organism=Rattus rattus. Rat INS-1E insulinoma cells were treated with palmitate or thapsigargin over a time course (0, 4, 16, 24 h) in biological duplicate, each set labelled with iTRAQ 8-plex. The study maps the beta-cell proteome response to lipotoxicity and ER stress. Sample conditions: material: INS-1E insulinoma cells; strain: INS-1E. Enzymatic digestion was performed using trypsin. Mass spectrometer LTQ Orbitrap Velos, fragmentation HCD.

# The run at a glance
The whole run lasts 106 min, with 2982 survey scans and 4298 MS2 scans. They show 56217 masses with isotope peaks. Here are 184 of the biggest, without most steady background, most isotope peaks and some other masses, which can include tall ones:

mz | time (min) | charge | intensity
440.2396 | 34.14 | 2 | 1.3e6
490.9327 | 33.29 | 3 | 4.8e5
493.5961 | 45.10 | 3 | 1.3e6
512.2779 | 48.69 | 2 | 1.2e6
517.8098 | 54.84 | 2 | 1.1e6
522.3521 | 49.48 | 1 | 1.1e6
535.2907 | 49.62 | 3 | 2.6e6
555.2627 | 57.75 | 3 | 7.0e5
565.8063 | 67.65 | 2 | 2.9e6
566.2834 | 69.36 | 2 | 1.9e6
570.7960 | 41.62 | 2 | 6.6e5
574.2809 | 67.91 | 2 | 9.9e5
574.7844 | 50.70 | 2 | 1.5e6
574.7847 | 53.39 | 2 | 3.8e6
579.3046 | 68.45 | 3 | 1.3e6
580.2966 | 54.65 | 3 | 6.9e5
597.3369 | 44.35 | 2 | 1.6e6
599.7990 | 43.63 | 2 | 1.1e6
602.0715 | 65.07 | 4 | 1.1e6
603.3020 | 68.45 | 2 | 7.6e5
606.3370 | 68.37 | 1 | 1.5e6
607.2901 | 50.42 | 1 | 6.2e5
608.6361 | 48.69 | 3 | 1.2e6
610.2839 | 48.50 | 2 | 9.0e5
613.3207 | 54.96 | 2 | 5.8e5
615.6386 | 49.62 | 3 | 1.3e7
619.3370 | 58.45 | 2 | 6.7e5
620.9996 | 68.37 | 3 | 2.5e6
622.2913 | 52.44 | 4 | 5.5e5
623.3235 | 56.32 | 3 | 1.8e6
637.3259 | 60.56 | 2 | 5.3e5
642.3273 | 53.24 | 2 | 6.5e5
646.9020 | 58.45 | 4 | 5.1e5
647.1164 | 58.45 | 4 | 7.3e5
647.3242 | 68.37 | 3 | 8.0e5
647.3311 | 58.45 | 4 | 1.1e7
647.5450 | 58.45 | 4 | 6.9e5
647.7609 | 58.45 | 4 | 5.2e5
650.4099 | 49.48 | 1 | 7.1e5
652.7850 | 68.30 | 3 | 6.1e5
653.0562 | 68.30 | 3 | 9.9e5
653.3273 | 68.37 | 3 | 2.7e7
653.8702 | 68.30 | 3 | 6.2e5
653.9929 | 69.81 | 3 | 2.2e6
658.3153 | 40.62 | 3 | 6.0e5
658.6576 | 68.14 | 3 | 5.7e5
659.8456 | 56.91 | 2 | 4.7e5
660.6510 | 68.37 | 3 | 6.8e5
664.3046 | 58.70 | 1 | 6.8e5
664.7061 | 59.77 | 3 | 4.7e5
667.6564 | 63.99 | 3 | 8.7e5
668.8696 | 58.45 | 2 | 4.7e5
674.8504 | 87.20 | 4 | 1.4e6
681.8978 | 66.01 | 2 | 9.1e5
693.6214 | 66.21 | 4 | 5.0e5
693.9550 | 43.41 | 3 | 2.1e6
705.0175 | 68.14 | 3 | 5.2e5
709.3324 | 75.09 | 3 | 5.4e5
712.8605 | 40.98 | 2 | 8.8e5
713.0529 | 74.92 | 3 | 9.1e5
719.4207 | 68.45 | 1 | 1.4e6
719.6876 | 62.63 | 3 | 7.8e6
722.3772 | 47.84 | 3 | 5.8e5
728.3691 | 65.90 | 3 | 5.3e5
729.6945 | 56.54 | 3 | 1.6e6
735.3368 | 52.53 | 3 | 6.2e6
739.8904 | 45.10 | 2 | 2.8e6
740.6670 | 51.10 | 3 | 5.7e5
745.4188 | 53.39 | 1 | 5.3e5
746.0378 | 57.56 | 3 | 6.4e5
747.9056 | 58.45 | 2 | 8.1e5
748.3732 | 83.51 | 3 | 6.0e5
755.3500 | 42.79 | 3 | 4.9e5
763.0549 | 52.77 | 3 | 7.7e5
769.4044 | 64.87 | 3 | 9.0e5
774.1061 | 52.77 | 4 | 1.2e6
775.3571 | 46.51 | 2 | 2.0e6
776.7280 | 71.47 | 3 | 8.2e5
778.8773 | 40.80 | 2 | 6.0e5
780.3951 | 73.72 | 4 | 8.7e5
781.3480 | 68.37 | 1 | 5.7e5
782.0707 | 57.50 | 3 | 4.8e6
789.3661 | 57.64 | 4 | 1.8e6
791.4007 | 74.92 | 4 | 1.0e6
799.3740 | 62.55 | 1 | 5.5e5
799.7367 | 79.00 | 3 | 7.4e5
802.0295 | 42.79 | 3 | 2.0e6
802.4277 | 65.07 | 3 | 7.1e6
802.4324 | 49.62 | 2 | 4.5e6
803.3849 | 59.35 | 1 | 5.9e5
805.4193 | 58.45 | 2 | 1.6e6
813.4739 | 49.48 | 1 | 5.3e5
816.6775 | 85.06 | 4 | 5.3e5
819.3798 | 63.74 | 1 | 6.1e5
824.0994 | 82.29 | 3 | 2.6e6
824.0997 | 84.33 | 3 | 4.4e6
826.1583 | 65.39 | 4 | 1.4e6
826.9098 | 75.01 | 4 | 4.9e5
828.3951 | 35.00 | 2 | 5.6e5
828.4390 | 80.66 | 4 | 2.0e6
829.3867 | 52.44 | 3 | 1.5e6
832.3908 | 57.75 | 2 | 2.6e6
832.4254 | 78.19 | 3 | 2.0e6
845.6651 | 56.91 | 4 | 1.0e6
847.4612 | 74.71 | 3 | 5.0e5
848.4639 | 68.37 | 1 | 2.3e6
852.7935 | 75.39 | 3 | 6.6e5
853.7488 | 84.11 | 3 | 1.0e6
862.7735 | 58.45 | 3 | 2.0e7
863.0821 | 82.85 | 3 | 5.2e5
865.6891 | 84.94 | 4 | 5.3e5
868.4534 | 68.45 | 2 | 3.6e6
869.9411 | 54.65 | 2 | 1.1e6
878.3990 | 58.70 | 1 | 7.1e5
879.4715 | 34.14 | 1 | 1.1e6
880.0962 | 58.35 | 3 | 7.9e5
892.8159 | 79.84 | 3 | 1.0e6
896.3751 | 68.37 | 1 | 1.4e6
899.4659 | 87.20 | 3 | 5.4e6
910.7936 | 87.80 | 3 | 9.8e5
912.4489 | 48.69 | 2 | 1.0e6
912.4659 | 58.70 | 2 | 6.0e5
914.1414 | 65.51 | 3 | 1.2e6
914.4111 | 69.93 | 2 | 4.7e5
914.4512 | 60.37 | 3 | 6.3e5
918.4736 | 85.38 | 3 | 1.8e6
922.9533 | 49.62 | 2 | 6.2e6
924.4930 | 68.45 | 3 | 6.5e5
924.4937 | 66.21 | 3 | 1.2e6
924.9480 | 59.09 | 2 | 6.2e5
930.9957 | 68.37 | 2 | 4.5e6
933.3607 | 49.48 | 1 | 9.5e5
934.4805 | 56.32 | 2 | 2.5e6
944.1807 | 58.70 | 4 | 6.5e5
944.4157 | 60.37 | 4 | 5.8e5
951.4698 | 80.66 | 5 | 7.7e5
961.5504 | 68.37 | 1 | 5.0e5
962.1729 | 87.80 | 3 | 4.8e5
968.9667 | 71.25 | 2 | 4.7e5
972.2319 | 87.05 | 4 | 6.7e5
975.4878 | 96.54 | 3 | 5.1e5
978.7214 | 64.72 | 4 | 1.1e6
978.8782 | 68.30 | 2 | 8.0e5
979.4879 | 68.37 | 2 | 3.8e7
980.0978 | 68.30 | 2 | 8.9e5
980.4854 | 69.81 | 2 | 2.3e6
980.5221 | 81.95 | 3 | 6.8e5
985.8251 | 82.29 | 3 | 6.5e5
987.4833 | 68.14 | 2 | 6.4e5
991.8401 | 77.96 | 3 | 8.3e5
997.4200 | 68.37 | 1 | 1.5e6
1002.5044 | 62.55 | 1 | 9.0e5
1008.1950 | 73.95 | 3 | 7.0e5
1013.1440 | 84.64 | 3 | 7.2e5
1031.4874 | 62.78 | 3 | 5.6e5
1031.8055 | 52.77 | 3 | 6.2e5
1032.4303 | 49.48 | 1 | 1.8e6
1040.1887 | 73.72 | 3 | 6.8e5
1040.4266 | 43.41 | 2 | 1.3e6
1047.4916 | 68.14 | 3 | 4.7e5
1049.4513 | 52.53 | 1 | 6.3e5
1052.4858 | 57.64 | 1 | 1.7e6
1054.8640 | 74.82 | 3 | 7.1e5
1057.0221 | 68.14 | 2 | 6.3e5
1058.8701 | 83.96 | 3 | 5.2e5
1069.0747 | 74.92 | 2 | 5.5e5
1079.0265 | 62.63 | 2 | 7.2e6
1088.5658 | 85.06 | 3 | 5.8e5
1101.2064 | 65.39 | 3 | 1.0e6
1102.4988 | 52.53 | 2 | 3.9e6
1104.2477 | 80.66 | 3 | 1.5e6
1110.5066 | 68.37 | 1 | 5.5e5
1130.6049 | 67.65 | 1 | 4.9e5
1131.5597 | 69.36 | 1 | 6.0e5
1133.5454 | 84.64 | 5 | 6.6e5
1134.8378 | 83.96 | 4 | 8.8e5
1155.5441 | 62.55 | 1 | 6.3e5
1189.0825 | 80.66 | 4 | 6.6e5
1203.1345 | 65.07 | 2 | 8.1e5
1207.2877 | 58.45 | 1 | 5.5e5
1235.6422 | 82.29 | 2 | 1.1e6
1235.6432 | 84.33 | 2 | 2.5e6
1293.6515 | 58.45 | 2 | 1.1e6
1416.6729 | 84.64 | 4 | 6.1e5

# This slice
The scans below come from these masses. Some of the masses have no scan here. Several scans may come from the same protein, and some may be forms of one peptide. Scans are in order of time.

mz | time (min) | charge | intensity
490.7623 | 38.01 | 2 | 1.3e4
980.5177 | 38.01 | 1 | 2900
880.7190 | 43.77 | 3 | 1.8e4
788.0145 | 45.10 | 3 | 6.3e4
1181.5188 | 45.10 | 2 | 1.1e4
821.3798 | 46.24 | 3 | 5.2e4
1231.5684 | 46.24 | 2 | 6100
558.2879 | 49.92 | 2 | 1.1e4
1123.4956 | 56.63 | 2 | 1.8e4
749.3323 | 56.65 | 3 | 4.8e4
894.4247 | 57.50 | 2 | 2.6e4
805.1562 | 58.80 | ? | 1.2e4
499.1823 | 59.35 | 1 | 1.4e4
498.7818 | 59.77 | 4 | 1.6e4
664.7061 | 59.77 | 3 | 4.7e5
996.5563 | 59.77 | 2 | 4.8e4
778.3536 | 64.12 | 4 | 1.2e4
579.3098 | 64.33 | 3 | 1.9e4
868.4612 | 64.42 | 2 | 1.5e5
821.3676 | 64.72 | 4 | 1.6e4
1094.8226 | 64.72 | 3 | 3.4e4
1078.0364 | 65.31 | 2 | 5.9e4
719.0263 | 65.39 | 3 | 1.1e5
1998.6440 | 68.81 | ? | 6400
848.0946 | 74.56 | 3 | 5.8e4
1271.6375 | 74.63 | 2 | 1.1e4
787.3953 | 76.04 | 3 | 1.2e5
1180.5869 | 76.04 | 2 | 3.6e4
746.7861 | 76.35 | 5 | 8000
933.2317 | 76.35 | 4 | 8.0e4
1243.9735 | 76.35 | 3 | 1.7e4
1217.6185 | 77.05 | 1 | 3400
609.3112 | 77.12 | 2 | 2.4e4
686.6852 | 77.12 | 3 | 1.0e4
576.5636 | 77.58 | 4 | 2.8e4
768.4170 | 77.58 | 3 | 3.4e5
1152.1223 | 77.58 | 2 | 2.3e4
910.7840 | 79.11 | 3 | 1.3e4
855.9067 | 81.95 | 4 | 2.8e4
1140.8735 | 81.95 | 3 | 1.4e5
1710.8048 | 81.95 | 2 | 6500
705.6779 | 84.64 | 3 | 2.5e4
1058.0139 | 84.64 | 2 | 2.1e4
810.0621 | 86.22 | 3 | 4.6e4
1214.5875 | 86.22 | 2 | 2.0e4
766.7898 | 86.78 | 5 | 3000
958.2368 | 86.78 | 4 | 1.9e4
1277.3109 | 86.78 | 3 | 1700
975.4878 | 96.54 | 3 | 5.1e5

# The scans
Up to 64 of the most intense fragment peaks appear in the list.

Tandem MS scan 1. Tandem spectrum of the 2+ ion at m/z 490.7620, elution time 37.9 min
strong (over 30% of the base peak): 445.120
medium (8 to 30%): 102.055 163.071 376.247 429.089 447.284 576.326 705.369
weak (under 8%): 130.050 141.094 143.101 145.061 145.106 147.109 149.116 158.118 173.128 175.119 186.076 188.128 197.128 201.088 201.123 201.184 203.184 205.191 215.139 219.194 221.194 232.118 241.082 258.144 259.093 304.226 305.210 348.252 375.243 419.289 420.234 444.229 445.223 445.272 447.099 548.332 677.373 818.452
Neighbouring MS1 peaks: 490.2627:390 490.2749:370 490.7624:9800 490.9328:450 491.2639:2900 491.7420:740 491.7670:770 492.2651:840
Interpretation: (itraq8)-AAEELSG
Confidence: almost certain, 99%
Source protein: H/ACA ribonucleoprotein complex subunit DKC1 (Dkc1, P40615, Rattus norvegicus)
Peak annotations: {"376.247": "b1", "576.326": "b3", "447.284": "b2", "163.071": "y2", "705.369": "b4", "102.055": "Imm-E", "677.373": "a4", "548.332": "a3", "145.061": "y2-H2O", "419.289": "a2", "348.252": "a1", "305.210": "cleaved tag", "818.452": "b5", "258.144": "y3-H2O"}

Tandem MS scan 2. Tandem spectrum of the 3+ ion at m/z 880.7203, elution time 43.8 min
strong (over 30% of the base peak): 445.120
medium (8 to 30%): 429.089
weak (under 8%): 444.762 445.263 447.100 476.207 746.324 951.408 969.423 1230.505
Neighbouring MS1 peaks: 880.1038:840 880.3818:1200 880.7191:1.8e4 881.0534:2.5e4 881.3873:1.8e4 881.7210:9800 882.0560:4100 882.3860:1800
Interpretation: (itraq8)-C(cam)SDSQSLEGAAPEEEPC(cam)AENR
Confidence: about even, 60%
Source protein: TP53-binding protein 1 (Tp53bp1, F1M842, Rattus norvegicus), if the peptide is right
Peak annotations: {"746.324": "y6", "1230.505": "y10", "969.423": "b6", "951.408": "b6-H2O"}

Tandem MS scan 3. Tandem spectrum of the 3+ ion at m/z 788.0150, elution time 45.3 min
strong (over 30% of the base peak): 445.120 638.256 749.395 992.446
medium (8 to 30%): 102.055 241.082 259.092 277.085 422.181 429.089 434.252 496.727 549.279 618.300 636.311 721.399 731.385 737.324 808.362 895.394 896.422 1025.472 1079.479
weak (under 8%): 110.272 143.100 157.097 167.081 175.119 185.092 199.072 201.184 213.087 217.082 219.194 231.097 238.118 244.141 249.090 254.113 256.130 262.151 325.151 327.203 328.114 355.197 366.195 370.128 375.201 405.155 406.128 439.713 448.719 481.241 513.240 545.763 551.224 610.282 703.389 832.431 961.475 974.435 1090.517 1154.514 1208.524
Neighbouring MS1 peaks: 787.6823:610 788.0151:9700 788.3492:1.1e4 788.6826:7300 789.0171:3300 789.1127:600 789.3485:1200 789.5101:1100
Interpretation: (itraq8)-EDSIM(ox)EEESPSAVSEC(cam)SR
Confidence: almost certain, 99%
Source protein: E3 ubiquitin-protein ligase (Ubr1, D5MTG9, Rattus norvegicus)
Peak annotations: {"992.446": "y9", "749.395": "b4", "638.256": "y5", "636.311": "b3", "895.394": "y8", "737.324": "y6", "549.279": "b2", "808.362": "y7", "277.085": "int(M(ox)E)", "731.385": "b4-H2O", "434.252": "b1", "1079.479": "y10", "241.082": "int(EE-H2O)", "618.300": "b3-H2O", "1025.472": "b6", "259.092": "int(EE)", "102.055": "Imm-E", "496.727": "y9++", "721.399": "a4", "422.181": "y3", "185.092": "int(SP)", "238.118": "int(PSA-H2O)", "832.431": "b5-CH4SO", "157.097": "int(SP-CO)", "167.081": "int(SP-H2O)", "551.224": "y4", "256.130": "int(PSA)", "406.128": "int(M(ox)EE)", "1154.514": "b7", "175.119": "y1", "961.475": "b6-CH4SO", "974.435": "y9-H2O", "405.155": "y3-NH3", "1208.524": "y11", "199.072": "int(ES-H2O)", "217.082": "int(ES)", "1090.517": "b7-CH4SO", "262.151": "y2", "355.197": "int(PSAV)", "231.097": "int(EE-CO)", "244.141": "y2-H2O", "249.090": "int(M(ox)E-CO)"}

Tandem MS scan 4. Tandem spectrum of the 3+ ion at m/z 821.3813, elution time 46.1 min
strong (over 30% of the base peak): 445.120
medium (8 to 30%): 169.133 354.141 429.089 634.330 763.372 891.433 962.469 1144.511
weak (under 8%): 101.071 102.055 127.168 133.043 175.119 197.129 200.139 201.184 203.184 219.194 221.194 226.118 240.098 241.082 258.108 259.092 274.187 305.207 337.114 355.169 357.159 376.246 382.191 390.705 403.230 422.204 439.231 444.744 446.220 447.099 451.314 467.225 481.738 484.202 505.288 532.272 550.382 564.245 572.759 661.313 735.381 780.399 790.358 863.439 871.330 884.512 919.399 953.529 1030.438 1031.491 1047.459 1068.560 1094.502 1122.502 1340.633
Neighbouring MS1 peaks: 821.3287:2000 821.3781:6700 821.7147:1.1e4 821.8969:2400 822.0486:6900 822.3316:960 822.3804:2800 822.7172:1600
Interpretation: (itraq8)-AEEEQAC(cam)PVPQEEEEEVR
Confidence: almost certain, 99%
Source protein: Adiponectin receptor 1 (Adipor1, Q6P746, Rattus norvegicus)
Peak annotations: {"1144.511": "y9", "962.469": "b6", "891.433": "b5", "634.330": "b3", "763.372": "b4", "133.043": "Imm-C(cam)", "572.759": "y9++", "505.288": "b2", "376.246": "b1", "1122.502": "b7", "919.399": "y7", "357.159": "int(C(cam)PV)", "274.187": "y2", "175.119": "y1", "790.358": "y6", "564.245": "y9-NH3++", "661.313": "y5", "1094.502": "a7", "532.272": "y4", "1030.438": "y8-NH3", "1047.459": "y8", "1340.633": "y11", "403.230": "y3", "102.055": "Imm-E", "863.439": "a5", "735.381": "a4", "101.071": "Imm-Q", "484.202": "int(PQEE)"}

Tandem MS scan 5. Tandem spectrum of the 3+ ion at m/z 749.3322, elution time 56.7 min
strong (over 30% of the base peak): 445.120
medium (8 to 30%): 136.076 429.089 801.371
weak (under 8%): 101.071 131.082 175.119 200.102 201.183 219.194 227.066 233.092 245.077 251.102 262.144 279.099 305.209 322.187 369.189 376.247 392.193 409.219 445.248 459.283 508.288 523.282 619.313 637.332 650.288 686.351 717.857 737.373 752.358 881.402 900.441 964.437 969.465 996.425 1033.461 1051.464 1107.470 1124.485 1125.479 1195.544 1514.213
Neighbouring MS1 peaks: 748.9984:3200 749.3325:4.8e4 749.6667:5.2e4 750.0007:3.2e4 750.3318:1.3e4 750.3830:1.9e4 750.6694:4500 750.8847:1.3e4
Interpretation: (itraq8)-AM(ox)YDYSAQDEDEVSFR
Confidence: almost certain, 99%
Source protein: Nebulette (Nebl, D4A164, Rattus norvegicus)
Peak annotations: {"136.076": "Imm-Y", "801.371": "b4", "376.247": "b1", "523.282": "b2", "996.425": "y8", "409.219": "y3", "637.332": "y5", "737.373": "b4-CH4SO", "175.119": "y1", "508.288": "y4", "881.402": "y7", "752.358": "y6", "964.437": "b5", "686.351": "b3", "1107.470": "y9-NH3", "1033.461": "b6-H2O", "1051.464": "b6", "459.283": "b2-CH4SO", "900.441": "b5-CH4SO", "101.071": "Imm-Q", "322.187": "y2", "619.313": "y5-H2O", "1125.479": "y9 isotope", "392.193": "y3-NH3", "305.209": "cleaved tag", "1124.485": "y9"}

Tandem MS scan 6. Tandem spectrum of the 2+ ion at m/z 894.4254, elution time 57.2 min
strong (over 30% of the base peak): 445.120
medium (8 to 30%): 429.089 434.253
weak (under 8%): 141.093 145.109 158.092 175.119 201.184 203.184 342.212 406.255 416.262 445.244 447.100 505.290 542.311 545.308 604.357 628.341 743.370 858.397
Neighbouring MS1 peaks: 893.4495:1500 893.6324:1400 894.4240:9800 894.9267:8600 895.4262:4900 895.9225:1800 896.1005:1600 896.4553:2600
Interpretation: (itraq8)-EAVFDDDM(ox)EQLR
Confidence: almost certain, 98%
Source protein: Cytoplasmic linker associated protein 1 (Clasp1, F1LNQ9, Rattus norvegicus)
Peak annotations: {"434.253": "b1", "628.341": "y5-CH4SO", "505.290": "b2", "175.119": "y1", "743.370": "y6-CH4SO", "416.262": "y3", "858.397": "y7-CH4SO", "158.092": "y1-NH3", "604.357": "b3", "545.308": "y4", "406.255": "a1"}

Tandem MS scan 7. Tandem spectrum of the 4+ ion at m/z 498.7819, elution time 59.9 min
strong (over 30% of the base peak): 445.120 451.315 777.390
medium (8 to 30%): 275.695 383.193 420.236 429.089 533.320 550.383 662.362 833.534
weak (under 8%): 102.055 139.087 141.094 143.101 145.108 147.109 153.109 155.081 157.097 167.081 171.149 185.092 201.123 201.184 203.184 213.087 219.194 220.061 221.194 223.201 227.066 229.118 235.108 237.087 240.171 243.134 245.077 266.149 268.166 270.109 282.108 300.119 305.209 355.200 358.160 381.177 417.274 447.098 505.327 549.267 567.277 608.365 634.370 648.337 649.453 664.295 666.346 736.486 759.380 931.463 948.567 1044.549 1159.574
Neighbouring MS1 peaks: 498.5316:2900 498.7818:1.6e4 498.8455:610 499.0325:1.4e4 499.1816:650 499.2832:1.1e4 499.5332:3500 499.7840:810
Interpretation: (itraq8)-DLEDPGIDPSVVK(itraq8)
Confidence: almost certain, 99%
Source protein: Dystonin (Dst, A0A8I5ZQD4, Rattus norvegicus)
Peak annotations: {"451.315": "y1", "777.390": "b4", "420.236": "b1", "383.193": "int(DPGI)", "550.383": "y2", "533.320": "b2", "662.362": "b3", "833.534": "y5", "275.695": "y2++", "931.463": "b6", "282.108": "int(DPS-H2O)", "1044.549": "b7", "102.055": "Imm-E", "155.081": "int(PG)", "608.365": "y9++", "185.092": "int(PS)", "270.109": "int(DPG)", "1159.574": "b8", "167.081": "int(PS-H2O)", "227.066": "int(ED-H2O)", "567.277": "int(PGIDPS)", "268.166": "int(PGI)", "649.453": "y3", "213.087": "int(DP)", "305.209": "cleaved tag", "505.327": "a2", "300.119": "int(DPS)", "358.160": "int(LED)", "157.097": "int(PS-CO)", "417.274": "y5++", "245.077": "int(ED)", "948.567": "y6", "736.486": "y4", "634.370": "a3", "243.134": "int(LE)", "759.380": "b4-H2O", "229.118": "int(ID)", "201.123": "int(ID-CO)"}

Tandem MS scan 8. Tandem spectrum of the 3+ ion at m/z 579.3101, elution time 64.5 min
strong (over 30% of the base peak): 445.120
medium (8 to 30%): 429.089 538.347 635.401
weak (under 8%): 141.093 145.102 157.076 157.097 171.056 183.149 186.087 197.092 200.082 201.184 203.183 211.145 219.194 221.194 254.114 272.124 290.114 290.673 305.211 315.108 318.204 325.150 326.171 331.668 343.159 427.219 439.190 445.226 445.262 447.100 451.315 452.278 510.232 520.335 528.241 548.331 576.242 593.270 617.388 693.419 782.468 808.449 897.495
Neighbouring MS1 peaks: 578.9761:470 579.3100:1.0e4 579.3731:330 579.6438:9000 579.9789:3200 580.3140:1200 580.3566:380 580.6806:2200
Interpretation: (ac)-ATGANATPLDFPSK(itraq8)
Confidence: almost certain, 99%
Source protein: Splicing factor 1 (Sf1, A0A8I6G7I2, Rattus norvegicus)
Peak annotations: {"635.401": "y3", "538.347": "y2", "254.114": "b3-H2O", "326.171": "int(PLD)", "318.204": "y3++", "451.315": "y1", "272.124": "b3", "325.150": "b4-H2O", "510.232": "b6-H2O", "197.092": "b2-H2O", "782.468": "y4", "439.190": "b5-H2O", "528.241": "b6", "617.388": "y3-H2O", "343.159": "b4", "897.495": "y5", "305.211": "cleaved tag", "520.335": "y2-H2O", "427.219": "int(TPLD)"}

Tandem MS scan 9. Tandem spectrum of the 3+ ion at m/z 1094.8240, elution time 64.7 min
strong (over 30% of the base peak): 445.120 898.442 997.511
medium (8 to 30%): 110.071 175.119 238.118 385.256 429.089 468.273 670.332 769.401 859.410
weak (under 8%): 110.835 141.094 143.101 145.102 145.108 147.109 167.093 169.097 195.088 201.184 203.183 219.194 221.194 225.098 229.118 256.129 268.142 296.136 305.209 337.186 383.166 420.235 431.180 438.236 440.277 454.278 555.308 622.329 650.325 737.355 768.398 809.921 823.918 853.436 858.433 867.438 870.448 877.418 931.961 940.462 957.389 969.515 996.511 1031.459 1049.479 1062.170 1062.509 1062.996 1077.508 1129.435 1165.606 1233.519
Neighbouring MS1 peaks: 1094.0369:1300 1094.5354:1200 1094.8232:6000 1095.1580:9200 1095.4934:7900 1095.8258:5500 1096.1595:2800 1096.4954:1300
Interpretation: (itraq8)-YSDVEVPASVTGHSFASDGDSGTC(cam)S(ph)PLR
Confidence: highly likely, 90%
Source protein: Alpha-adducin (Add1, Q63028, Rattus norvegicus)
Peak annotations: {"997.511": "b6", "898.442": "b5", "385.256": "y3", "670.332": "b3", "110.071": "Imm-H", "429.089": "int(TC(cam)S(ph))", "468.273": "b1", "175.119": "y1", "769.401": "b4", "859.410": "y8-H3PO4", "238.118": "int(PAS-H2O)", "1062.509": "prec-H3PO4+++ isotope", "1031.459": "y10-H3PO4", "858.433": "b14-H2O++", "440.277": "a1", "256.129": "int(PAS)", "867.438": "b14++", "957.389": "y8", "823.918": "b13++", "167.093": "int(GH-CO)", "225.098": "int(HS)", "195.088": "int(GH)", "555.308": "b2", "169.097": "int(PA)", "1165.606": "b8", "305.209": "cleaved tag", "969.515": "a6", "931.961": "b15-H2O++", "1233.519": "y12-H3PO4", "454.278": "y4-H3PO4", "1129.435": "y10", "1062.170": "prec-H3PO4+++", "296.136": "int(TGH)", "383.166": "int(TGHS)", "1077.508": "b18++", "431.180": "int(SDVE)", "870.448": "a5", "229.118": "int(VE)"}

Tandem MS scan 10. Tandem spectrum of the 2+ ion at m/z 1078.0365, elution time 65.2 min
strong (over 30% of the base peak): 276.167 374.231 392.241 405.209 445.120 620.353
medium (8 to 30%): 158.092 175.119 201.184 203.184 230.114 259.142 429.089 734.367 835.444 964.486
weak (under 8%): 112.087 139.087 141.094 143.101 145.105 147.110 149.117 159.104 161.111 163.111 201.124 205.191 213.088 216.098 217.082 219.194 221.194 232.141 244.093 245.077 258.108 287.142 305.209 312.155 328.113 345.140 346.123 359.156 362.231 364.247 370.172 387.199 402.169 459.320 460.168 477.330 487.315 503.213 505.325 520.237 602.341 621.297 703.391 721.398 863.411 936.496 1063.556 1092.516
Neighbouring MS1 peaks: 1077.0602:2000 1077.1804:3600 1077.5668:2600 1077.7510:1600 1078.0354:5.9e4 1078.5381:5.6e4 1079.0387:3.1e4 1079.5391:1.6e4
Interpretation: (itraq8)-SLDTNEVTQEITDETR
Confidence: almost certain, 99%
Source protein: Mitogen-activated protein kinase kinase kinase kinase (Map4k2, A6HZG5, Rattus norvegicus)
Peak annotations: {"276.167": "y2", "405.209": "y3", "392.241": "b1", "620.353": "b3", "175.119": "y1", "158.092": "y1-NH3", "230.114": "int(TQ)", "734.367": "y6", "964.486": "b6", "259.142": "y2-NH3", "835.444": "b5", "359.156": "int(TQE)", "505.325": "b2", "217.082": "int(DT)", "387.199": "y3-H2O", "477.330": "a2", "364.247": "a1", "520.237": "y4", "258.108": "int(QE)", "244.093": "int(NE)", "345.140": "int(TNE)", "487.315": "b2-H2O", "346.123": "int(TDE)", "216.098": "int(TN)", "1092.516": "y9", "863.411": "y7", "460.168": "int(DTNE)", "503.213": "y4-NH3", "936.496": "a6", "305.209": "cleaved tag", "721.398": "b4", "112.087": "Imm-R-NH3", "703.391": "b4-H2O", "602.341": "b3-H2O", "328.113": "int(TDE-H2O)", "245.077": "int(DE)", "201.124": "int(VT)", "1063.556": "b7"}

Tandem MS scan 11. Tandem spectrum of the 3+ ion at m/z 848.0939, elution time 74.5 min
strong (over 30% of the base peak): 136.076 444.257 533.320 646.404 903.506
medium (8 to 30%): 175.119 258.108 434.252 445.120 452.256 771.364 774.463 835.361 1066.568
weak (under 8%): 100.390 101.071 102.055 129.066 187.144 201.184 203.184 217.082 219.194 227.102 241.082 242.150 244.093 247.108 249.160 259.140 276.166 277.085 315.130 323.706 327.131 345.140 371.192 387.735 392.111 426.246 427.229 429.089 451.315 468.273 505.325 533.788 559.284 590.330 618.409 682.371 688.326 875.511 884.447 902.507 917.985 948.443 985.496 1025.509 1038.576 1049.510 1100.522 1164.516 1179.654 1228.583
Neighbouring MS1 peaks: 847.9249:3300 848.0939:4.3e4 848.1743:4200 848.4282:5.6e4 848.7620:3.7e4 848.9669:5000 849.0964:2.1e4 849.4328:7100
Interpretation: (itraq8)-EVLQEYIAGADTIM(ox)EDPATR
Confidence: almost certain, 99%
Source protein: B-TFIID TATA-box binding protein associated factor 1 (Btaf1, F1LW16, Rattus norvegicus)
Peak annotations: {"444.257": "y4", "903.506": "b5", "136.076": "Imm-Y", "533.320": "b2", "646.404": "b3", "1066.568": "b6", "774.463": "b4", "434.252": "b1", "835.361": "y7", "771.364": "y7-CH4SO", "175.119": "y1", "258.108": "int(QE)", "688.326": "y6", "559.284": "y5", "242.150": "int(LQ)", "884.447": "y8-CH4SO", "1179.654": "b7", "427.229": "y4-NH3", "985.496": "y9-CH4SO", "1228.583": "y12-CH4SO", "875.511": "a5", "1038.576": "a6", "102.055": "Imm-E", "1100.522": "y10-CH4SO", "948.443": "y8", "371.192": "int(LQE)", "315.130": "int(AGAD)", "217.082": "int(DT)", "129.066": "int(AG)", "101.071": "Imm-Q", "505.325": "a2", "426.246": "y4-H2O", "276.166": "y2", "392.111": "int(M(ox)ED)", "345.140": "int(GADT)", "277.085": "int(M(ox)E)", "618.409": "a3", "244.093": "int(GAD)", "1164.516": "y10", "259.140": "y2-NH3"}

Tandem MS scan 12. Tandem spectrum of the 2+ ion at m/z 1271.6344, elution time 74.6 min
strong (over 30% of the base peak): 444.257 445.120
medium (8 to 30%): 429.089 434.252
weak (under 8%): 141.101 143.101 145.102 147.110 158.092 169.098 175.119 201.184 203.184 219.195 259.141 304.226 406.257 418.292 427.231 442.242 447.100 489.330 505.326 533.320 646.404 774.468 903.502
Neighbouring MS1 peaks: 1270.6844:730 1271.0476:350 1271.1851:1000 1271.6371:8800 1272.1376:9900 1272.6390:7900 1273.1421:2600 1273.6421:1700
Same neutral mass as scan 11, in a different charge state and at about the same time. Recurring here: scan 11's b1, b2, b3, b4, b5, y1 and y4.
Interpretation: (itraq8)-EVLQEYIAGADTIM(ox)EDPATR
Confidence: highly likely, 90%
Source protein: B-TFIID TATA-box binding protein associated factor 1 (Btaf1, F1LW16, Rattus norvegicus)
Peak annotations: {"444.257": "y4", "434.252": "b1", "533.320": "b2", "175.119": "y1", "505.326": "a2", "646.404": "b3", "427.231": "y4-NH3", "259.141": "y2-NH3", "406.257": "a1", "903.502": "b5", "774.468": "b4", "158.092": "y1-NH3"}

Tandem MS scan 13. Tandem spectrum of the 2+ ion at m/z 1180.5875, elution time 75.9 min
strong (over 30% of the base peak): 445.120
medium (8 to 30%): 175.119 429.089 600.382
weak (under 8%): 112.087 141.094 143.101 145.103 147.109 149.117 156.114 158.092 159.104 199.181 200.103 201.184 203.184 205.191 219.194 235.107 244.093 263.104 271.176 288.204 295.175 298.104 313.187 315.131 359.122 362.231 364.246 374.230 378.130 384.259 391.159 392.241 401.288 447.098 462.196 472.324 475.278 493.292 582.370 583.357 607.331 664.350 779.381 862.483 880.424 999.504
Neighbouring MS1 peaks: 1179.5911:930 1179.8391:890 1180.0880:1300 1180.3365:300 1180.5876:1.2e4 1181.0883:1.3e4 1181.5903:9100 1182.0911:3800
Interpretation: (itraq8)-STNGDTFLGGEDFDQALLR
Confidence: almost certain, 99%
Source protein: Stress-70 protein, mitochondrial (Hspa9, P48721, Rattus norvegicus)
Peak annotations: {"600.382": "y5", "175.119": "y1", "392.241": "b1", "862.483": "y7", "583.357": "y5-NH3", "271.176": "y2-NH3", "779.381": "b5", "158.092": "y1-NH3", "244.093": "int(GGE)", "313.187": "int(QAL)", "315.131": "int(DQA)", "607.331": "b3", "472.324": "y4", "288.204": "y2", "391.159": "int(FDQ)", "359.122": "int(GGED)", "364.246": "a1", "401.288": "y3", "384.259": "y3-NH3", "493.292": "b2", "880.424": "b6", "378.130": "int(DFD)", "112.087": "Imm-R-NH3", "475.278": "b2-H2O", "462.196": "int(FDQA)", "664.350": "b4"}

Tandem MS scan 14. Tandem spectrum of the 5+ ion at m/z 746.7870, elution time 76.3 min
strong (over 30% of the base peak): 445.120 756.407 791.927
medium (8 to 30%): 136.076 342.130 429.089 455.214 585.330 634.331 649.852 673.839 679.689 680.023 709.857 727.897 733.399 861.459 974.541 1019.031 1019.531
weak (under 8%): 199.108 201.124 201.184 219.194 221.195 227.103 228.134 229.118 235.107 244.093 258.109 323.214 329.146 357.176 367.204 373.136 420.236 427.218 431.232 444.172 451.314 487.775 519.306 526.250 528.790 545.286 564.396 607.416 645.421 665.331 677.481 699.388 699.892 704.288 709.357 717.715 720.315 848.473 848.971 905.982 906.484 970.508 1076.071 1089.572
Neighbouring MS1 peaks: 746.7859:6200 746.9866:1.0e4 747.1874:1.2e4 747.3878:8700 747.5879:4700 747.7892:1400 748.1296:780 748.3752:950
Interpretation: (itraq8)-DVDVQIDQEAYLPEDIAGGVEIYNGDRK(itraq8)
Confidence: almost certain, 99%
Source protein: ATPase H+ transporting V1 subunit E1 (Atp6v1e1, A0A8I6GFS9, Rattus norvegicus)
Peak annotations: {"756.407": "y11++", "791.927": "y12++", "1019.531": "y16++ isotope", "342.130": "int(PED)", "861.459": "b5", "634.331": "b3", "1019.031": "y16++", "649.852": "y8++", "733.399": "b4", "680.023": "y16+++ isotope", "727.897": "y10++", "974.541": "b6", "679.689": "y16+++", "136.076": "Imm-Y", "455.214": "int(LPED)", "585.330": "y7++", "906.484": "y14++ isotope", "528.790": "y6++", "451.314": "y1", "373.136": "int(DQE)", "905.982": "y14++", "519.306": "b2", "848.971": "y13++ isotope", "227.103": "int(PE)", "1089.572": "b7", "420.236": "b1", "244.093": "int(DQ)", "699.892": "y9++ isotope", "258.109": "int(QE)", "848.473": "y13++", "357.176": "int(QID)", "526.250": "int(PEDIA)", "444.172": "int(DQEA)", "699.388": "y9++", "607.416": "y2", "229.118": "int(ID)", "970.508": "y15++", "329.146": "int(QEA)", "235.107": "int(AY)", "228.134": "int(VQ)", "201.124": "int(ID-CO)", "199.108": "int(PE-CO)"}

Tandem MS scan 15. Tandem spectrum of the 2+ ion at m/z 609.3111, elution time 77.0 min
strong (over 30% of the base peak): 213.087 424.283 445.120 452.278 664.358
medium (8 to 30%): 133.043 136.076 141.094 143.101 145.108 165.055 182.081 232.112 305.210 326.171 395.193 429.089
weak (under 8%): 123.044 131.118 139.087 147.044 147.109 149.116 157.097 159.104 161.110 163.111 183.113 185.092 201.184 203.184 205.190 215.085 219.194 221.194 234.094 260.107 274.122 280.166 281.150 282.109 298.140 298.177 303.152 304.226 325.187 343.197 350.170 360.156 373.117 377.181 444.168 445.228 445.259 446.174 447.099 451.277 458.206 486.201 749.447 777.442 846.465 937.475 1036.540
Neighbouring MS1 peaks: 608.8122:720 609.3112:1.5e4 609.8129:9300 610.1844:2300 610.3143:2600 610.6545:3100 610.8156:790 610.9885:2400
Interpretation: (itraq8)-FPDLC(cam)VY
Confidence: almost certain, 99%
Source protein: EFR3 homolog A (Efr3a, A0ABK0LXL3, Rattus norvegicus)
Peak annotations: {"452.278": "b1", "664.358": "b3", "213.087": "int(PD)", "424.283": "a1", "133.043": "Imm-C(cam)", "136.076": "Imm-Y", "182.081": "y1", "232.112": "int(C(cam)V-CO)", "326.171": "int(PDL)", "305.210": "cleaved tag", "1036.540": "b6", "185.092": "int(PD-CO)", "777.442": "b4", "486.201": "int(PDLC(cam))", "281.150": "y2", "260.107": "int(C(cam)V)", "749.447": "a4", "937.475": "b5", "274.122": "int(LC(cam))"}

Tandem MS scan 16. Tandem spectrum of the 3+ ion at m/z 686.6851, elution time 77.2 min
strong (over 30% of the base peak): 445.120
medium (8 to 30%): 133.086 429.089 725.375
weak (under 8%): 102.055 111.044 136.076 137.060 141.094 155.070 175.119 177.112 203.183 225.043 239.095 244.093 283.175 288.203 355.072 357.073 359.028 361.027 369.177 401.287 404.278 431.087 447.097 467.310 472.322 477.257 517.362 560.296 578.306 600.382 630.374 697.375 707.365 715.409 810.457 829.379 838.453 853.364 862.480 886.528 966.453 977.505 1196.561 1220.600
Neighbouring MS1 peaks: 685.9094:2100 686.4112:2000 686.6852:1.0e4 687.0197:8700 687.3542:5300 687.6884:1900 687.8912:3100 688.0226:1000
Compared with scan 13, the neutral mass is about 302.13 Da lighter. Recurring here: that scan's y1, y2, y3, y4, y5 and y7. Shifted by that mass: that scan's b5 to 477.257 (b2 here), b6 to 578.306 (b3 here).
Interpretation: (itraq8)-GDTFLGGEDFDQALLR
Confidence: almost certain, 99%
Source protein: Stress-70 protein, mitochondrial (Hspa9, P48721, Rattus norvegicus)
Peak annotations: {"725.375": "b4", "578.306": "b3", "600.382": "y5", "477.257": "b2", "715.409": "y6", "977.505": "y8", "175.119": "y1", "862.480": "y7", "697.375": "a4", "838.453": "b5", "560.296": "b3-H2O", "288.203": "y2", "1220.600": "y11", "472.322": "y4", "707.365": "b4-H2O", "244.093": "int(GGE)", "102.055": "Imm-E", "810.457": "a5", "401.287": "y3", "1196.561": "b9"}

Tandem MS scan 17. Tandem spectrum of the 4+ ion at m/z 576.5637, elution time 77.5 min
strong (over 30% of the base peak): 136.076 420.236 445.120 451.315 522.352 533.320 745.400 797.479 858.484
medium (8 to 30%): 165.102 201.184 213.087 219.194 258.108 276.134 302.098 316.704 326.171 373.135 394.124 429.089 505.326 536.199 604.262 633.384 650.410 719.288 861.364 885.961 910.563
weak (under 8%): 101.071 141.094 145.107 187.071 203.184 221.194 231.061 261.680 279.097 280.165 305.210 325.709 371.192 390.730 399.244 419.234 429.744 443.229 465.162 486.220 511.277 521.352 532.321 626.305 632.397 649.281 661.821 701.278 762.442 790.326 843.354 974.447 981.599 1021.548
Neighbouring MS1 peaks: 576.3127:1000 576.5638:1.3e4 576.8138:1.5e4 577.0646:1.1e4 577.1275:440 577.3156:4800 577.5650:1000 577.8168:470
Interpretation: (itraq8)-DIPDLYDDAAIFQAK(itraq8)
Confidence: almost certain, 99%
Source protein: Squalene monooxygenase (Sqle, P52020, Rattus norvegicus)
Peak annotations: {"420.236": "b1", "533.320": "b2", "522.352": "y2", "745.400": "b4", "451.315": "y1", "797.479": "y4", "136.076": "Imm-Y", "858.484": "b5", "650.410": "y3", "213.087": "int(PD)", "373.135": "int(DDAA)", "633.384": "y3-NH3", "276.134": "int(FQ)", "302.098": "int(DDA)", "719.288": "int(PDLYDD)", "394.124": "int(YDD)", "604.262": "int(PDLYD)", "910.563": "y5", "505.326": "a2", "258.108": "int(DAA)", "885.961": "y13++", "326.171": "int(IPD)", "632.397": "y3-H2O", "399.244": "y4++", "101.071": "Imm-Q", "305.210": "cleaved tag", "390.730": "y4-NH3++", "279.097": "int(YD)", "231.061": "int(DD)", "981.599": "y6", "465.162": "int(YDDA)", "371.192": "int(DAAI)", "261.680": "y2++", "325.709": "y3++", "187.071": "int(DA)", "1021.548": "b6"}

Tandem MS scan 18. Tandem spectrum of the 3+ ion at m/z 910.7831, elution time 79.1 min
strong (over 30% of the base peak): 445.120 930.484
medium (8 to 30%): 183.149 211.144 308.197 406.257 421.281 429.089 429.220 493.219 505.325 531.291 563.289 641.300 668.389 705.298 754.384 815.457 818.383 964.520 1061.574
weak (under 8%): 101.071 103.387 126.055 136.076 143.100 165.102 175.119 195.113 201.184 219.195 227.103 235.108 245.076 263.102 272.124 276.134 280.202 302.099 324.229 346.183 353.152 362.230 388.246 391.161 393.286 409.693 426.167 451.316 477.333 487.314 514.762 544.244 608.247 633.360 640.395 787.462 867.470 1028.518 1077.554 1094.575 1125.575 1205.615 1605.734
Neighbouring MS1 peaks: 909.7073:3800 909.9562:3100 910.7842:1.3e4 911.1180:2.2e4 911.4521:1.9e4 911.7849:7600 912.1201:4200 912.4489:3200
Interpretation: (itraq8)-TVYFDFQVGDEPPILPDM(ox)GNR
Confidence: almost certain, 99%
Source protein: Transmembrane emp24 domain-containing protein 3 (Tmed3, Q6AY25, Rattus norvegicus)
Peak annotations: {"930.484": "b5", "705.298": "y6", "563.289": "y10++", "668.389": "b3", "641.300": "y6-CH4SO", "505.325": "b2", "429.220": "y4-CH4SO", "1061.574": "y10-CH4SO", "964.520": "y9-CH4SO", "183.149": "int(PI-CO)", "308.197": "int(PPI)", "531.291": "y10-CH4SO++", "818.383": "y7", "406.257": "b1", "421.281": "int(PPIL)", "815.457": "b4", "754.384": "y7-CH4SO", "211.144": "int(PI)", "493.219": "y4", "1125.575": "y10", "263.102": "int(FD)", "1077.554": "b6", "1205.615": "b7", "1028.518": "y9", "353.152": "y6++", "276.134": "int(FQ)", "487.314": "b2-H2O", "324.229": "int(PIL)", "272.124": "int(VGD)", "235.108": "int(FD-CO)", "227.103": "int(EP)", "426.167": "int(YFD)", "136.076": "Imm-Y", "245.076": "int(DE)", "514.762": "y9++", "640.395": "a3", "175.119": "y1", "409.693": "y7++", "195.113": "int(PP)", "477.333": "a2", "302.099": "int(GDE)", "101.071": "Imm-Q", "608.247": "y5", "633.360": "int(PPILPD)", "867.470": "y8-CH4SO", "346.183": "y3", "391.161": "int(DFQ)", "787.462": "a4", "544.244": "y5-CH4SO"}

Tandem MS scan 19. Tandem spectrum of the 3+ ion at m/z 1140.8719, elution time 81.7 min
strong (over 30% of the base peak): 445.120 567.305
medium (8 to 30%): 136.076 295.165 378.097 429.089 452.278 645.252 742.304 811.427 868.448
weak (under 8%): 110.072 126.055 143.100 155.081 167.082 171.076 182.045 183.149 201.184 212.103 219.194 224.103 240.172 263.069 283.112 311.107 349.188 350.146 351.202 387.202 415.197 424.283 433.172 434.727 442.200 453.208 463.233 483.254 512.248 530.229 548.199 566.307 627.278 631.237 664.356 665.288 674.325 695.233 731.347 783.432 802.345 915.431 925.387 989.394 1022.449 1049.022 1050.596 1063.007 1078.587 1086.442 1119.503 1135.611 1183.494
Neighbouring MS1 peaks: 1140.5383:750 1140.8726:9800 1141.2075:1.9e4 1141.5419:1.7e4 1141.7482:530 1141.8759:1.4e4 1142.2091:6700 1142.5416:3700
Interpretation: (itraq8)-FDPFGPIGTSPSGPNPDHLPPPGYDDM(ox)YL
Confidence: highly likely, 90%
Source protein: Proteasome inhibitor PI31 subunit (Psmf1, Q5XIU5, Rattus norvegicus)
Peak annotations: {"567.305": "b2", "868.448": "b5", "136.076": "Imm-Y", "452.278": "b1", "645.252": "int(PPGYDD)", "811.427": "b4", "295.165": "y2", "378.097": "int(DDM(ox))", "548.199": "int(PGYDD)", "263.069": "int(DM(ox))", "110.072": "Imm-H", "1078.587": "b7", "1022.449": "y9-CH4SO", "1119.503": "y10-CH4SO", "1086.442": "y9", "433.172": "int(PGYD)", "530.229": "int(PPGYD)", "283.112": "int(M(ox)Y-CO)", "989.394": "y8", "627.278": "int(PPPGYD)", "424.283": "a1", "1183.494": "y10", "212.103": "int(PN)", "350.146": "int(PDH)", "783.432": "a4", "1063.007": "b18++", "453.208": "int(PSGPN)", "311.107": "int(M(ox)Y)", "349.188": "int(PPPG)", "155.081": "int(GP)", "512.248": "int(PPPGY)", "925.387": "y8-CH4SO", "695.233": "int(PGYDDM(ox))", "674.325": "int(PNPDHL)", "1050.596": "a7", "415.197": "int(PPGY)", "664.356": "b3", "463.233": "int(PDHL)", "1135.611": "b8", "442.200": "y3"}

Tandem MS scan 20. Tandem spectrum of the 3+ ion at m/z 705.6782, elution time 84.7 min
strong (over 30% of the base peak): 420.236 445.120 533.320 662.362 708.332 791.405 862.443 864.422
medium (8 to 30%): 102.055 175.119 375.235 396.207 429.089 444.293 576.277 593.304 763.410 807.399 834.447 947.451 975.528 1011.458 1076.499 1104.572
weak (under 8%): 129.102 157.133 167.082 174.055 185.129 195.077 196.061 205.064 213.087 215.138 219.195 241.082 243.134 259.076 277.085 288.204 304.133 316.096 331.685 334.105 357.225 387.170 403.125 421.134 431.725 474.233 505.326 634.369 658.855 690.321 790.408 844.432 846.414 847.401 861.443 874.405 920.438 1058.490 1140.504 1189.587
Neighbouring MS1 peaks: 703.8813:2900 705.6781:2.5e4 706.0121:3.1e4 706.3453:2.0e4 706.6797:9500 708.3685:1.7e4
Interpretation: (itraq8)-DLEEALEM(ox)GVDW(diox)SLR
Confidence: highly likely, 90%
Source protein: RNA-splicing ligase RtcB homolog (Rtcb, Q6AYT3, Rattus norvegicus)
Peak annotations: {"791.405": "b4", "862.443": "b5", "864.422": "y7", "662.362": "b3", "708.332": "y5", "420.236": "b1", "533.320": "b2", "593.304": "y4", "947.451": "y8-CH4SO", "102.055": "Imm-E", "975.528": "b6", "175.119": "y1", "576.277": "y4-NH3", "1076.499": "y9-CH4SO", "807.399": "y6", "1104.572": "b7", "375.235": "y3", "1011.458": "y8", "763.410": "a4", "834.447": "a5", "259.076": "int(EM(ox)-H2O)", "243.134": "int(LE)", "277.085": "int(EM(ox))", "357.225": "y3-H2O", "157.133": "int(AL-CO)", "288.204": "y2", "634.369": "a3", "205.064": "int(M(ox)G)", "505.326": "a2", "844.432": "b5-H2O", "1140.504": "y9", "334.105": "int(DW(diox))", "846.414": "y7-H2O", "215.138": "int(LE-CO)", "185.129": "int(AL)", "403.125": "int(DW(diox)S-H2O)", "421.134": "int(DW(diox)S)", "847.401": "y7-NH3", "304.133": "int(M(ox)GV)", "690.321": "y5-H2O", "1189.587": "y10-CH4SO"}

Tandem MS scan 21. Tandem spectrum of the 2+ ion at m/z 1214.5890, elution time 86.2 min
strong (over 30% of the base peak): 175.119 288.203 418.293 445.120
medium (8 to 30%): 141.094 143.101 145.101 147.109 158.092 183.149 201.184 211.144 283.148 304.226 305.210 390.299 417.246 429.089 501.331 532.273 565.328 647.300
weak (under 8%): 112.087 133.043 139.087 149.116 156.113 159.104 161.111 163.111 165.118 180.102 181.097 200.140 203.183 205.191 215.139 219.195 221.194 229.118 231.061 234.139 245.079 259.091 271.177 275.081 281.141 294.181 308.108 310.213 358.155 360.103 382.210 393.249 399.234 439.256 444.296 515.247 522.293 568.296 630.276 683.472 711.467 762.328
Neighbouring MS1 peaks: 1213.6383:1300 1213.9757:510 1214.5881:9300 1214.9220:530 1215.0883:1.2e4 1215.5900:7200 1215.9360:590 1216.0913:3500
Interpretation: (itraq8)-LM(ox)PLVEEFC(cam)NLDDDELR
Confidence: almost certain, 99%
Source protein: Cullin-associated NEDD8-dissociated protein 2 (Cand2, Q9R0L4, Rattus norvegicus)
Peak annotations: {"418.293": "b1", "288.203": "y2", "175.119": "y1", "417.246": "y3", "501.331": "b2-CH4SO", "532.273": "y4", "647.300": "y5", "390.299": "a1", "305.210": "cleaved tag", "158.092": "y1-NH3", "565.328": "b2", "271.177": "y2-NH3", "310.213": "int(PLV)", "399.234": "y3-H2O", "711.467": "b4-CH4SO", "360.103": "int(DDE)", "439.256": "int(PLVE)", "762.328": "y6", "112.087": "Imm-R-NH3", "133.043": "Imm-C(cam)", "358.155": "int(VEE)", "515.247": "y4-NH3", "568.296": "int(PLVEE)", "630.276": "y5-NH3"}

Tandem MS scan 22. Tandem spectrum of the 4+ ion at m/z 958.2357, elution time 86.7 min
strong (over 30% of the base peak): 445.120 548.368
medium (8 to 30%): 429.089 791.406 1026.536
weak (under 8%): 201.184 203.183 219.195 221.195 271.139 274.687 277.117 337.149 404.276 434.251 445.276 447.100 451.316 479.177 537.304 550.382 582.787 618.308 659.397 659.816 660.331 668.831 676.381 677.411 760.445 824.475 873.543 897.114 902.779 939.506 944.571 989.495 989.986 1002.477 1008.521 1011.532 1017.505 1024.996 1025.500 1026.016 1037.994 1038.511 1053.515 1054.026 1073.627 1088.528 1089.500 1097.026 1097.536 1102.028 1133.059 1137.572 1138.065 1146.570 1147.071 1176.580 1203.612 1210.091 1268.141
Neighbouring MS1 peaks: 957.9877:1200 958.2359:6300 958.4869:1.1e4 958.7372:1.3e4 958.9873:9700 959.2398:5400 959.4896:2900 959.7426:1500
Interpretation: (itraq8)-ELEDPEFATADALDRAGSVLENGVSDFEPK(itraq8)
Confidence: almost certain, 99%
Source protein: Spermatogenesis associated, serine-rich 2 (Spats2, A0A8I6ANK6, Rattus norvegicus)
Peak annotations: {"548.368": "y2", "791.406": "b4", "1026.536": "y6", "1147.071": "b19++ isotope", "1203.612": "y20-NH3++", "1017.505": "b6", "1097.536": "b18++ isotope", "824.475": "y4", "274.687": "y2++", "1146.570": "b19++", "1025.500": "b16++ isotope", "451.316": "y1", "677.411": "y3", "1138.065": "b19-NH3++", "1054.026": "y17-NH3++", "1026.016": "b16++ 2nd isotope", "989.986": "b15++ isotope", "434.251": "b1", "659.397": "y3-H2O", "1097.026": "b18++", "939.506": "y5", "1088.528": "b18-NH3++", "1024.996": "b16++", "676.381": "b3", "989.495": "b15++", "1053.515": "b17++", "1137.572": "b19-H2O++", "479.177": "int(SDFE)", "1008.521": "y6-H2O", "271.139": "int(NGV)"}

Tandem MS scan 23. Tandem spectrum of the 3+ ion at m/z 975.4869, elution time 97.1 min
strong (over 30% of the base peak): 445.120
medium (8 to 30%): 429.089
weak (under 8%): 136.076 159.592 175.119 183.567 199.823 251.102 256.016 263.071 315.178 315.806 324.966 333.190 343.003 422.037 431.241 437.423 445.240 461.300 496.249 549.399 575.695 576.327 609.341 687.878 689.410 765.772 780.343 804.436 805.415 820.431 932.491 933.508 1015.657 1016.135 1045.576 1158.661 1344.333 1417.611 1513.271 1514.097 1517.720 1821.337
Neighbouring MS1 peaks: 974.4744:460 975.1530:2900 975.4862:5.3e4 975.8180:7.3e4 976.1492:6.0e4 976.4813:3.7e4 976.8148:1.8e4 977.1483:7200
Interpretation: (itraq8)-GVDLDQLLDM(ox)SYEQLM(ox)QLYSAR
Confidence: highly likely, 90%
Source protein: Small ribosomal subunit protein uS19 (Rps15, P62845, Rattus norvegicus)
Peak annotations: {"932.491": "b6", "576.327": "b3", "1045.576": "b7", "804.436": "b5", "933.508": "y8-CH4SO", "333.190": "y3", "496.249": "y4", "175.119": "y1", "820.431": "y7-CH4SO", "315.178": "y3-H2O", "689.410": "b4", "461.300": "b2", "1158.661": "b8", "136.076": "Imm-Y"}

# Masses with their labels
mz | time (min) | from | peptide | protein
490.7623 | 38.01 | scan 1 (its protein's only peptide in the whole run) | (itraq8)-AAEELSG | Dkc1 (rests on one peptide)
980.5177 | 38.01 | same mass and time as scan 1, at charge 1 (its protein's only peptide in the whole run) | (itraq8)-AAEELSG | Dkc1 (rests on one peptide)
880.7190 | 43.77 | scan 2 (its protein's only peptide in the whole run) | (itraq8)-C(cam)SDSQSLEGAAPEEEPC(cam)AENR (uncertain) | Tp53bp1, if the peptide is right (rests on one peptide)
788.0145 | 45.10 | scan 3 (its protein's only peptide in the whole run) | (itraq8)-EDSIM(ox)EEESPSAVSEC(cam)SR | Ubr1 (rests on one peptide)
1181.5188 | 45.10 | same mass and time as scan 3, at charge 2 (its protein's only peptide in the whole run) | (itraq8)-EDSIM(ox)EEESPSAVSEC(cam)SR | Ubr1 (rests on one peptide)
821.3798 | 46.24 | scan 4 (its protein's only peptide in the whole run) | (itraq8)-AEEEQAC(cam)PVPQEEEEEVR | Adipor1 (rests on one peptide)
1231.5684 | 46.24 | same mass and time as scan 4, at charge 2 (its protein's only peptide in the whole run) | (itraq8)-AEEEQAC(cam)PVPQEEEEEVR | Adipor1 (rests on one peptide)
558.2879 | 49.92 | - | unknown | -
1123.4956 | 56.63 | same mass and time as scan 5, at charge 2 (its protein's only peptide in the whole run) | (itraq8)-AM(ox)YDYSAQDEDEVSFR | Nebl (rests on one peptide)
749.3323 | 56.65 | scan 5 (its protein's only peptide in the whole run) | (itraq8)-AM(ox)YDYSAQDEDEVSFR | Nebl (rests on one peptide)
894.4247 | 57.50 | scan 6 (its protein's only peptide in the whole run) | (itraq8)-EAVFDDDM(ox)EQLR | Clasp1 (rests on one peptide)
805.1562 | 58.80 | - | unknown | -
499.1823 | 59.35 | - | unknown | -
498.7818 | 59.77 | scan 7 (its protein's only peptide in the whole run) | (itraq8)-DLEDPGIDPSVVK(itraq8) | Dst (rests on one peptide)
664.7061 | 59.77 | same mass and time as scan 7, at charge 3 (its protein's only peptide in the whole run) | (itraq8)-DLEDPGIDPSVVK(itraq8) | Dst (rests on one peptide)
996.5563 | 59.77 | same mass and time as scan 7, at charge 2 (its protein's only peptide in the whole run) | (itraq8)-DLEDPGIDPSVVK(itraq8) | Dst (rests on one peptide)
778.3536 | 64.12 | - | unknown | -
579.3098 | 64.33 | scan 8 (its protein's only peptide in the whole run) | (ac)-ATGANATPLDFPSK(itraq8) | Sf1 (rests on one peptide)
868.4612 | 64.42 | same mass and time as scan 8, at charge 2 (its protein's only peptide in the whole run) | (ac)-ATGANATPLDFPSK(itraq8) | Sf1 (rests on one peptide)
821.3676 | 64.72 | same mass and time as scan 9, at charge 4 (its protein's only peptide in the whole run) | (itraq8)-YSDVEVPASVTGHSFASDGDSGTC(cam)S(ph)PLR | Add1 (rests on one peptide)
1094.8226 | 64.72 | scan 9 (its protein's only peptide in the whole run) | (itraq8)-YSDVEVPASVTGHSFASDGDSGTC(cam)S(ph)PLR | Add1 (rests on one peptide)
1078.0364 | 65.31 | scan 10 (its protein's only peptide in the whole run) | (itraq8)-SLDTNEVTQEITDETR | Map4k2 (rests on one peptide)
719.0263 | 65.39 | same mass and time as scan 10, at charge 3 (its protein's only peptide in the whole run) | (itraq8)-SLDTNEVTQEITDETR | Map4k2 (rests on one peptide)
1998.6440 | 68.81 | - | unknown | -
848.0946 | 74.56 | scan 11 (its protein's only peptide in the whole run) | (itraq8)-EVLQEYIAGADTIM(ox)EDPATR | Btaf1 (rests on one peptide)
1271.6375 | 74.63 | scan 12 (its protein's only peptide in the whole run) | (itraq8)-EVLQEYIAGADTIM(ox)EDPATR | Btaf1 (rests on one peptide)
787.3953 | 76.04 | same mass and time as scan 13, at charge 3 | (itraq8)-STNGDTFLGGEDFDQALLR | Hspa9
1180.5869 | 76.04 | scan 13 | (itraq8)-STNGDTFLGGEDFDQALLR | Hspa9
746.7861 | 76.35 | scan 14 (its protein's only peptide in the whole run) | (itraq8)-DVDVQIDQEAYLPEDIAGGVEIYNGDRK(itraq8) | Atp6v1e1 (rests on one peptide)
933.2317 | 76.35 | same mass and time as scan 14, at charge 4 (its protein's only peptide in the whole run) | (itraq8)-DVDVQIDQEAYLPEDIAGGVEIYNGDRK(itraq8) | Atp6v1e1 (rests on one peptide)
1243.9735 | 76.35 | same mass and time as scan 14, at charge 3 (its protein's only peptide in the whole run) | (itraq8)-DVDVQIDQEAYLPEDIAGGVEIYNGDRK(itraq8) | Atp6v1e1 (rests on one peptide)
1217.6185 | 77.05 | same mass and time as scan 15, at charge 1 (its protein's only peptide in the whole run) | (itraq8)-FPDLC(cam)VY | Efr3a (rests on one peptide)
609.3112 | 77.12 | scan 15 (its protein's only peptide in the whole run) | (itraq8)-FPDLC(cam)VY | Efr3a (rests on one peptide)
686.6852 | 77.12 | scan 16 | (itraq8)-GDTFLGGEDFDQALLR | Hspa9
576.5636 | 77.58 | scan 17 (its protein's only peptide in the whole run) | (itraq8)-DIPDLYDDAAIFQAK(itraq8) | Sqle (rests on one peptide)
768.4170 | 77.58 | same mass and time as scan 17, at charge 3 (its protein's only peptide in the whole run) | (itraq8)-DIPDLYDDAAIFQAK(itraq8) | Sqle (rests on one peptide)
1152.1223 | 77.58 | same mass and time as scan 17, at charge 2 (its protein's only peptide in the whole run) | (itraq8)-DIPDLYDDAAIFQAK(itraq8) | Sqle (rests on one peptide)
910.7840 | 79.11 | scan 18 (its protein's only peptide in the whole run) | (itraq8)-TVYFDFQVGDEPPILPDM(ox)GNR | Tmed3 (rests on one peptide)
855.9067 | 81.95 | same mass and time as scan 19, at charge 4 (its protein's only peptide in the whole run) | (itraq8)-FDPFGPIGTSPSGPNPDHLPPPGYDDM(ox)YL | Psmf1 (rests on one peptide)
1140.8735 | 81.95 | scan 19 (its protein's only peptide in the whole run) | (itraq8)-FDPFGPIGTSPSGPNPDHLPPPGYDDM(ox)YL | Psmf1 (rests on one peptide)
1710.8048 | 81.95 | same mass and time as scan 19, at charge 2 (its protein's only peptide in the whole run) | (itraq8)-FDPFGPIGTSPSGPNPDHLPPPGYDDM(ox)YL | Psmf1 (rests on one peptide)
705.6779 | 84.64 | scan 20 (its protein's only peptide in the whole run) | (itraq8)-DLEEALEM(ox)GVDW(diox)SLR | Rtcb (rests on one peptide)
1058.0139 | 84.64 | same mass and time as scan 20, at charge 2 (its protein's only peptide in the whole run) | (itraq8)-DLEEALEM(ox)GVDW(diox)SLR | Rtcb (rests on one peptide)
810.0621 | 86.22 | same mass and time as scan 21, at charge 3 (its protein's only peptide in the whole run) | (itraq8)-LM(ox)PLVEEFC(cam)NLDDDELR | Cand2 (rests on one peptide)
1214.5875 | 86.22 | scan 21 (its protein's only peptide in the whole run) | (itraq8)-LM(ox)PLVEEFC(cam)NLDDDELR | Cand2 (rests on one peptide)
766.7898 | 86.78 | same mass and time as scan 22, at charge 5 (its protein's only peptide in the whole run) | (itraq8)-ELEDPEFATADALDRAGSVLENGVSDFEPK(itraq8) | Spats2 (rests on one peptide)
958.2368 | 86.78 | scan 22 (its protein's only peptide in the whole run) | (itraq8)-ELEDPEFATADALDRAGSVLENGVSDFEPK(itraq8) | Spats2 (rests on one peptide)
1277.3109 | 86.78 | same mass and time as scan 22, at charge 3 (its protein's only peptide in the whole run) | (itraq8)-ELEDPEFATADALDRAGSVLENGVSDFEPK(itraq8) | Spats2 (rests on one peptide)
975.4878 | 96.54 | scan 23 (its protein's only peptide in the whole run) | (itraq8)-GVDLDQLLDM(ox)SYEQLM(ox)QLYSAR | Rps15 (rests on one peptide)

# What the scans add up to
- Scans 13 and 16: 2 peptides of Stress-70 protein, mitochondrial (Hspa9, P48721, Rattus norvegicus). These scans cover residues 266-284 of its 679 residues.